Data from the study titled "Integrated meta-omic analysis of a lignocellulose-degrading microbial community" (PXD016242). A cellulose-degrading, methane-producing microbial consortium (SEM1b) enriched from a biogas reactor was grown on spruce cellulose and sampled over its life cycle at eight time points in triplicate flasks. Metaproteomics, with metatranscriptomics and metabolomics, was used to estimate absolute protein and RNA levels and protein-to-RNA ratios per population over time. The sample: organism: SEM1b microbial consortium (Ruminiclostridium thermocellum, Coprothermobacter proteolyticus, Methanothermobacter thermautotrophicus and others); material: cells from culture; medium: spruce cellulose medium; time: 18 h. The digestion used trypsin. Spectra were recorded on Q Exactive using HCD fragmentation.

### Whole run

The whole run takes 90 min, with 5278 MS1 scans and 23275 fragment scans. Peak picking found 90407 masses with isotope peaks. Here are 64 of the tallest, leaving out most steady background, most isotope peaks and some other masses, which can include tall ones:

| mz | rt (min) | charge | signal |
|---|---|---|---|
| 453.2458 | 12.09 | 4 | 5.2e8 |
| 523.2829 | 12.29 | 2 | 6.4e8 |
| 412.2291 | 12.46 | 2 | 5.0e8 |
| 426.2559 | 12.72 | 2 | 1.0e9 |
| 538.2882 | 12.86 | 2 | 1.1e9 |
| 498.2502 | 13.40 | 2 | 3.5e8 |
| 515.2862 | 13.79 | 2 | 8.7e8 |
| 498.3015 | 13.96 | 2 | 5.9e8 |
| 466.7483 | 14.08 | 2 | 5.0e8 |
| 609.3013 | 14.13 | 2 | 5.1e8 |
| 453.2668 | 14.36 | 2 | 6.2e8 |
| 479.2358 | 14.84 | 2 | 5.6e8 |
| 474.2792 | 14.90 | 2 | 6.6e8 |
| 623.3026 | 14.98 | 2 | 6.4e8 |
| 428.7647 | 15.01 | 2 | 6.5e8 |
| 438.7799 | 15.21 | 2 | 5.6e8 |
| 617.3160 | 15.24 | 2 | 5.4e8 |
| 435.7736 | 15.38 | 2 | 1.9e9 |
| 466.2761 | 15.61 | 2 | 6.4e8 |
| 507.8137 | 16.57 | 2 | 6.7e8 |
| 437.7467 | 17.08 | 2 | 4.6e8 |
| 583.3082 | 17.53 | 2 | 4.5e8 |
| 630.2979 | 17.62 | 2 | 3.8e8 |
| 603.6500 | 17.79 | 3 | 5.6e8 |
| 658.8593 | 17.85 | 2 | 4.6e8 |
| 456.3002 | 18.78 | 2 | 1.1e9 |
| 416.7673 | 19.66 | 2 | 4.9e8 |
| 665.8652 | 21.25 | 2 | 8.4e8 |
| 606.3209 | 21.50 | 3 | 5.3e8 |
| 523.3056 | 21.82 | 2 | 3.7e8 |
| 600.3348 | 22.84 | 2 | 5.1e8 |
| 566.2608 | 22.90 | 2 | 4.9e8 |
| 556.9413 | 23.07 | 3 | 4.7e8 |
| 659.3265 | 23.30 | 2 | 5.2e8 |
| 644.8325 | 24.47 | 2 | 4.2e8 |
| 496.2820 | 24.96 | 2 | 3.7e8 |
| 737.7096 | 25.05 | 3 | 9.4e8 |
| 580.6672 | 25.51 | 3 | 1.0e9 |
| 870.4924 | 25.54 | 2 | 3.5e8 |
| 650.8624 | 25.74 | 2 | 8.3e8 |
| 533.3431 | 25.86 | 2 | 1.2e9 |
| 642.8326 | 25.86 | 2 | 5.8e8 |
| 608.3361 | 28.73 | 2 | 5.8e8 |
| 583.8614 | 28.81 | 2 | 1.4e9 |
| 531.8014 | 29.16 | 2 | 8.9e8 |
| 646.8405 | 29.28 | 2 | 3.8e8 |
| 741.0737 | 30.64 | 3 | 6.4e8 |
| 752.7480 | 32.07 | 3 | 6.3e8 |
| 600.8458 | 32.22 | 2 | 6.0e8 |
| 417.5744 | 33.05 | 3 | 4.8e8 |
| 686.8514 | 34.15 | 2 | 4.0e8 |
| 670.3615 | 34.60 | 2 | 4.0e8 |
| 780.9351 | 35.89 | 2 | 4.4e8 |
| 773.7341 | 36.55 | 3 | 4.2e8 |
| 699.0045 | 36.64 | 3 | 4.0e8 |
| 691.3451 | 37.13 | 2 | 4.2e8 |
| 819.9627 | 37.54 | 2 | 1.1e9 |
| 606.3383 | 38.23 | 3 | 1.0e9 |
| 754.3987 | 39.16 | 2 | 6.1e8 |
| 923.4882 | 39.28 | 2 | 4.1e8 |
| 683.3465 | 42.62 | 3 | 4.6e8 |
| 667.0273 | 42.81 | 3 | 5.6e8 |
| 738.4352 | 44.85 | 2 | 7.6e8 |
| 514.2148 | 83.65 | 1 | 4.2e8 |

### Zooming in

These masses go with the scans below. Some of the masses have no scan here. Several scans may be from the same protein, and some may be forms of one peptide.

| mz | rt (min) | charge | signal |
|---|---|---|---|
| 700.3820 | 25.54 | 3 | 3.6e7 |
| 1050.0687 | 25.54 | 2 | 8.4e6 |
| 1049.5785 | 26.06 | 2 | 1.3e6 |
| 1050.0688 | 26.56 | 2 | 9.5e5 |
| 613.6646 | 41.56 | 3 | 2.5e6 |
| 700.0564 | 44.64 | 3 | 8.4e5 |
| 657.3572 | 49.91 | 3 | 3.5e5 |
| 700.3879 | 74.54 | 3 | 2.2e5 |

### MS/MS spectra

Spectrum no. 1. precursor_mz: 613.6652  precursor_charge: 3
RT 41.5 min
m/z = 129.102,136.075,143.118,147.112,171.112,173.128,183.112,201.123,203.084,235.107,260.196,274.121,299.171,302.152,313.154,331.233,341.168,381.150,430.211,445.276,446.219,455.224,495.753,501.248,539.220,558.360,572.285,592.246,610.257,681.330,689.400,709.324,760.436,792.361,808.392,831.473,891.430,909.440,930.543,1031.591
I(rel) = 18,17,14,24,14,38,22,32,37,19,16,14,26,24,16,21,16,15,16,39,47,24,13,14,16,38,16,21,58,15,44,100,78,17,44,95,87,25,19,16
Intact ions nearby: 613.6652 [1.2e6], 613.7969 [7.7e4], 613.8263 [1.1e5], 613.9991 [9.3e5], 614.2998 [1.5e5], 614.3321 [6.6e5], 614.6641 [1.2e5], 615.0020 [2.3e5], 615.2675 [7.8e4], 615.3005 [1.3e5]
Ion assignments: 147.112 y1, 260.196 y2, 331.233 y3, 445.276 y4, 558.360 y5, 689.400 y6, 760.436 y7, 831.473 y8, 930.543 y9, 1031.591 y10, 381.150 b3, 539.220 b5, 610.257 b6, 709.324 b7, 808.392 b8, 909.440 b9, 455.224 b9++, 129.102 y1-H2O, 592.246 b6-H2O, 891.430 b9-H2O, 446.219 b9-H2O++, 495.753 b10-H2O++, 681.330 a7, 143.118 internal-AV-CO, 171.112 internal-AV, 173.128 internal-VT-CO, 183.112 internal-VT-H2O, 201.123 internal-VT, 203.084 internal-AM, 274.121 internal-AAM, 299.171 internal-INA, 430.211 internal-AMIN
Top hit: DQHGTAVVTVAAMINALK
Assignment confidence: 99%
From: Malic protein NAD-binding protein (Cthe_0344, A3DCA3, Acetivibrio thermocellus)

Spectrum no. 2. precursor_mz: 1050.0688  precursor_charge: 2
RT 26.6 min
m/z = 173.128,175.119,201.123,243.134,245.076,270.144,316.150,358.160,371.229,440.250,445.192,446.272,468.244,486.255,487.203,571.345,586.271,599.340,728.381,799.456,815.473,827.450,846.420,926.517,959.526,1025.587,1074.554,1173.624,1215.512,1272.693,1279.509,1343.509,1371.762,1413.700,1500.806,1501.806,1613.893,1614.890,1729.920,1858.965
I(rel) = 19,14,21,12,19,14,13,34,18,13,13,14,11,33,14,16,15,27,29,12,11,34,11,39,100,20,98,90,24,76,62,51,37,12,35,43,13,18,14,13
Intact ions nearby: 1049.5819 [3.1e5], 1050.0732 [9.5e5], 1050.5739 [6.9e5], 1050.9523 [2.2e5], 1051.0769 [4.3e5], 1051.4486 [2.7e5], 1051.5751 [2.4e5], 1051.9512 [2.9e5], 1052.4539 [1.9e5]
Ion assignments: 175.119 y1, 446.272 y4, 815.473 y9, 959.526 y11, 1074.554 y12, 1173.624 y13, 1272.693 y14, 1371.762 y15, 1500.806 y16, 1613.893 y17, 371.229 b3, 486.255 b4, 599.340 b5, 728.381 b6, 827.450 b7, 926.517 b8, 1025.587 b9, 468.244 b4-H2O, 571.345 a5, 799.456 a7, 173.128 internal-VT-CO, 201.123 internal-VT, 243.134 internal-IE, 245.076 internal-ED, 358.160 internal-IED, 487.203 internal-EDIE, 1501.806 y16 iso1, 1614.890 y17 iso1
Top hit: KIEDIEVVVN[+0.9840]GSGAAGIAVTR
Assignment confidence: 99%
From: Malic protein NAD-binding protein (Cthe_0344, A3DCA3, Acetivibrio thermocellus)

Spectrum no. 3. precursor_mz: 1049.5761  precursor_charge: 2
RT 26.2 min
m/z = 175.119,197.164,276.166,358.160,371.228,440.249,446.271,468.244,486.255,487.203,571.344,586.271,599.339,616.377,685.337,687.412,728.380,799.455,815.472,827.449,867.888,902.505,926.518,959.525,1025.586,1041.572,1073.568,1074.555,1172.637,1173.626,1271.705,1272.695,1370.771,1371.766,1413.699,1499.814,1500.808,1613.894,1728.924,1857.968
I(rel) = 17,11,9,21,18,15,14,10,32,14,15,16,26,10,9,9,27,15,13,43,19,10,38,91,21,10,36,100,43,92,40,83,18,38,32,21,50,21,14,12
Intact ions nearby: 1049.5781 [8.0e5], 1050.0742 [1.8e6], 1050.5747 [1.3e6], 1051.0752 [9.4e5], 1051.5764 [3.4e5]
Compared with scan 2, this peptide measures about 0.99 Da lighter. The peaks in common include that scan's b6, b7, b8, b9, y1, y4, y9 and y11. Moved by the same mass: that scan's y12 to 1073.568, y13 to 1172.637, y14 to 1271.705, y15 to 1370.771, y16 to 1499.814.
Ion assignments: 175.119 y1, 276.166 y2, 446.271 y4, 616.377 y6, 687.412 y7, 815.472 y9, 902.505 y10, 959.525 y11, 1073.568 y12, 1172.637 y13, 1271.705 y14, 1370.771 y15, 1499.814 y16, 371.228 b3, 486.255 b4, 599.339 b5, 728.380 b6, 827.449 b7, 926.518 b8, 1025.586 b9, 468.244 b4-H2O, 571.344 a5, 799.455 a7, 358.160 internal-IED, 487.203 internal-EDIE
Top hit: KIEDIEVVVNGSGAAGIAVTR
Assignment confidence: 99%
From: Malic protein NAD-binding protein (Cthe_0344, A3DCA3, Acetivibrio thermocellus)

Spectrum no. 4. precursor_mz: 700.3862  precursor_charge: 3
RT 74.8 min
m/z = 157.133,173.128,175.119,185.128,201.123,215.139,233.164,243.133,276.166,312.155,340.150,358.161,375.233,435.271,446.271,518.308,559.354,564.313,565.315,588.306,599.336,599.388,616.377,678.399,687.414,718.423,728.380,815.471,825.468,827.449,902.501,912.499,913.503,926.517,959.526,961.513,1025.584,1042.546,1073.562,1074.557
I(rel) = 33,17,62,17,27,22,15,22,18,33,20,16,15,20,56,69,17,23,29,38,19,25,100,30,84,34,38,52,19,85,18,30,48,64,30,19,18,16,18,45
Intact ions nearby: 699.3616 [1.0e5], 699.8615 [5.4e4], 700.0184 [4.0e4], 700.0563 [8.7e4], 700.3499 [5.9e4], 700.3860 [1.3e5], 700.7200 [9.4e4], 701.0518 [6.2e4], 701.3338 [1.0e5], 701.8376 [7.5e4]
The same neutral mass as scan 2, at another charge, but 48 min later. The peaks in common include scan 2's b7, b8, b9, y1, y4, y9, y11 and y12.
Ion assignments: 175.119 y1, 276.166 y2, 375.233 y3, 446.271 y4, 559.354 y5, 616.377 y6, 687.414 y7, 815.471 y9, 902.501 y10, 959.526 y11, 1074.557 y12, 599.336 b5, 728.380 b6, 827.449 b7, 926.517 b8, 1025.584 b9, 157.133 internal-IA-CO, 173.128 internal-VT-CO, 185.128 internal-IA, 201.123 internal-VT, 215.139 internal-IE-CO, 243.133 internal-IE, 340.150 internal-IED-H2O, 358.161 internal-IED
Top hit: KIEDIEVVVN[+0.9840]GSGAAGIAVTR
Assignment confidence: 70%
Other contenders: KIEDIEVVVNGSGAAGIAVTR selected as M+1 (confidence 25%)
The extra dalton could be deamidation or an isotope peak.
From: Malic protein NAD-binding protein (Cthe_0344, A3DCA3, Acetivibrio thermocellus)

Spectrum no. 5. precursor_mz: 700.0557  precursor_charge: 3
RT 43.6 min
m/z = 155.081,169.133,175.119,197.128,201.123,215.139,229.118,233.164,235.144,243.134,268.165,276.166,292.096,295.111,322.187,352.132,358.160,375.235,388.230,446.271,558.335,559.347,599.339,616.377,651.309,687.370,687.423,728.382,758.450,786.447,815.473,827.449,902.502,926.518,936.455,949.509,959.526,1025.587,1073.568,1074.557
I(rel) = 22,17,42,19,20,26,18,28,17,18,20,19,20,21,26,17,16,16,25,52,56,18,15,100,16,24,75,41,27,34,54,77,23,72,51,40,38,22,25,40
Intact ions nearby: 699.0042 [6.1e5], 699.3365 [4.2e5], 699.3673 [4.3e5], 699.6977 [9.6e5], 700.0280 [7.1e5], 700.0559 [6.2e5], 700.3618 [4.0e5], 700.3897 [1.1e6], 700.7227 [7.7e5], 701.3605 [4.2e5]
The same neutral mass as scan 3, in a different charge state, but 17 min later. Recurring here: that scan's y1, y2, y4, y6, y9, y10, y11 and y12.
Ion assignments: 175.119 y1, 276.166 y2, 375.235 y3, 446.271 y4, 616.377 y6, 758.450 y8, 815.473 y9, 902.502 y10, 959.526 y11, 1073.568 y12, 599.339 b5, 728.382 b6, 827.449 b7, 926.518 b8, 1025.587 b9, 201.123 internal-VT, 215.139 internal-IE-CO, 229.118 internal-DI, 243.134 internal-IE, 358.160 internal-IED
Top hit: KIEDIEVVVNGSGAAGIAVTR
Assignment confidence: 99%
From: Malic protein NAD-binding protein (Cthe_0344, A3DCA3, Acetivibrio thermocellus)

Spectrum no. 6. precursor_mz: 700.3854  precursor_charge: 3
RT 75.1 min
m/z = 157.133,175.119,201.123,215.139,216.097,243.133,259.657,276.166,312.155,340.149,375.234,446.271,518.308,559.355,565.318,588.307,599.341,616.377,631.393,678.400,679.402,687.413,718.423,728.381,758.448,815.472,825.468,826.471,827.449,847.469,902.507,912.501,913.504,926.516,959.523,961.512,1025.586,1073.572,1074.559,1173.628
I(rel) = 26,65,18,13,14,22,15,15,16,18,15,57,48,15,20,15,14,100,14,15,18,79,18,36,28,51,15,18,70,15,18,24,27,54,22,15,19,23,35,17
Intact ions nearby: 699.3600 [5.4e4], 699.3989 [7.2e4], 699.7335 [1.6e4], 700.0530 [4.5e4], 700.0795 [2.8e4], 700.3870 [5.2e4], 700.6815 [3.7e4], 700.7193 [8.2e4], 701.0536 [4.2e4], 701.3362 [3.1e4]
The same neutral mass as scan 2, at another charge, but 49 min later. Shared peaks include scan 2's b8, b9, y1, y4, y9, y11, y12 and y13.
Ion assignments: 175.119 y1, 276.166 y2, 375.234 y3, 446.271 y4, 559.355 y5, 616.377 y6, 687.413 y7, 758.448 y8, 815.472 y9, 902.507 y10, 959.523 y11, 1074.559 y12, 1173.628 y13, 599.341 b5, 728.381 b6, 827.449 b7, 926.516 b8, 1025.586 b9, 201.123 internal-VT, 215.139 internal-IE-CO, 216.097 internal-SGA, 243.133 internal-IE
Top hit: KIEDIEVVVN[+0.9840]GSGAAGIAVTR
Assignment confidence: 95%
From: Malic protein NAD-binding protein (Cthe_0344, A3DCA3, Acetivibrio thermocellus)

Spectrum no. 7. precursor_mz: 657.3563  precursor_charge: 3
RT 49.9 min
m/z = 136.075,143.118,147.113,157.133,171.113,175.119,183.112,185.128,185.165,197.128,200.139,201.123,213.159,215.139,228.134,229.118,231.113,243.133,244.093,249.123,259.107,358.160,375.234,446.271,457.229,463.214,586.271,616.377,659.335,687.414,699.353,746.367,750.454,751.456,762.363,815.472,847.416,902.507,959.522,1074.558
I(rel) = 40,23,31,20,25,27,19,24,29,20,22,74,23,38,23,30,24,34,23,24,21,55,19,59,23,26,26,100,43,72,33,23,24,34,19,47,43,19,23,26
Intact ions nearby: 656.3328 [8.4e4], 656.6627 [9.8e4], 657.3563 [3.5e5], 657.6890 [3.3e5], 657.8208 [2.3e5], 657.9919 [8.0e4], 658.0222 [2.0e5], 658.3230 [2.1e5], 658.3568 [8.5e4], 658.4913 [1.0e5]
Against scan 3, this peptide measures about 128.09 Da lighter. The peaks in common include that scan's y1, y4, y6, y7, y9, y10 and y11. Shifted by that mass: scan 3's b3 to 243.133 (b2 here), b4 to 358.160 (b3 here), b7 to 699.353 (b6 here).
Ion assignments: 175.119 y1, 375.234 y3, 446.271 y4, 616.377 y6, 687.414 y7, 815.472 y9, 902.507 y10, 959.522 y11, 243.133 b2, 358.160 b3, 699.353 b6, 215.139 a2, 143.118 internal-GI-CO, 157.133 internal-IA-CO, 171.113 internal-GI, 183.112 internal-VT-H2O, 185.128 internal-IA, 201.123 internal-VT, 229.118 internal-DI, 457.229 internal-DIEV
Top hit: IEDIEVVVNGSGAAGIAVTR
Assignment confidence: 99%
From: Malic protein NAD-binding protein (Cthe_0344, A3DCA3, Acetivibrio thermocellus)

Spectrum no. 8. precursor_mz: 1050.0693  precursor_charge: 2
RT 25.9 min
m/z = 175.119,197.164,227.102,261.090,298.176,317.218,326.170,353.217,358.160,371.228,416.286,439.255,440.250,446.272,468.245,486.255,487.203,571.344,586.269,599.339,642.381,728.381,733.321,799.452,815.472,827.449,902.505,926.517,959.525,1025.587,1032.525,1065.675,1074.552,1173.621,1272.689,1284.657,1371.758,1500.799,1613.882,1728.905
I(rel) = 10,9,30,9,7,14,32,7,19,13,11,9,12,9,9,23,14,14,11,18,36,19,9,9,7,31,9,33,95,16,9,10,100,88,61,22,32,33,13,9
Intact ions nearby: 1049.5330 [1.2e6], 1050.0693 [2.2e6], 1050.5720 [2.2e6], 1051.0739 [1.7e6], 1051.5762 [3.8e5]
The same precursor as scan 2. Recurring here: scan 2's y9, y11, y12, y13, y14, y15, y16 and y17.
Ion assignments: 175.119 y1, 446.272 y4, 815.472 y9, 902.505 y10, 959.525 y11, 1074.552 y12, 1173.621 y13, 1272.689 y14, 1371.758 y15, 1500.799 y16, 1613.882 y17, 1728.905 y18, 371.228 b3, 486.255 b4, 599.339 b5, 728.381 b6, 827.449 b7, 926.517 b8, 1025.587 b9, 1284.657 b12, 353.217 b3-H2O, 468.245 b4-H2O, 571.344 a5, 799.452 a7, 358.160 internal-IED, 487.203 internal-EDIE
Top hit: KIEDIEVVVN[+0.9840]GSGAAGIAVTR
Assignment confidence: 99%
From: Malic protein NAD-binding protein (Cthe_0344, A3DCA3, Acetivibrio thermocellus)

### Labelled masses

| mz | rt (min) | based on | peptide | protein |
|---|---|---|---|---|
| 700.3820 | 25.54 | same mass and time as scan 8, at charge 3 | KIEDIEVVVN[+0.9840]GSGAAGIAVTR | Malic protein NAD-binding protein (A3DCA3) |
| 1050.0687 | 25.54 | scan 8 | KIEDIEVVVN[+0.9840]GSGAAGIAVTR | Malic protein NAD-binding protein (A3DCA3) |
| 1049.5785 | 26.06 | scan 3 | KIEDIEVVVNGSGAAGIAVTR | Malic protein NAD-binding protein (A3DCA3) |
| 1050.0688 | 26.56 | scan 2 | KIEDIEVVVN[+0.9840]GSGAAGIAVTR | Malic protein NAD-binding protein (A3DCA3) |
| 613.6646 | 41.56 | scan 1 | DQHGTAVVTVAAMINALK | Malic protein NAD-binding protein (A3DCA3) |
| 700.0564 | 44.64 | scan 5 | KIEDIEVVVNGSGAAGIAVTR | Malic protein NAD-binding protein (A3DCA3) |
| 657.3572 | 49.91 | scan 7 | IEDIEVVVNGSGAAGIAVTR | Malic protein NAD-binding protein (A3DCA3) |
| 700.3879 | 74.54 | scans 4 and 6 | KIEDIEVVVN[+0.9840]GSGAAGIAVTR | Malic protein NAD-binding protein (A3DCA3) |

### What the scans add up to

- Scans 1, 2, 3, 4, 5, 6, 7 and 8: 3 peptides of Malic protein NAD-binding protein (Cthe_0344, A3DCA3, Acetivibrio thermocellus). These scans cover residues 159-176 and 181-201 of its 390 residues.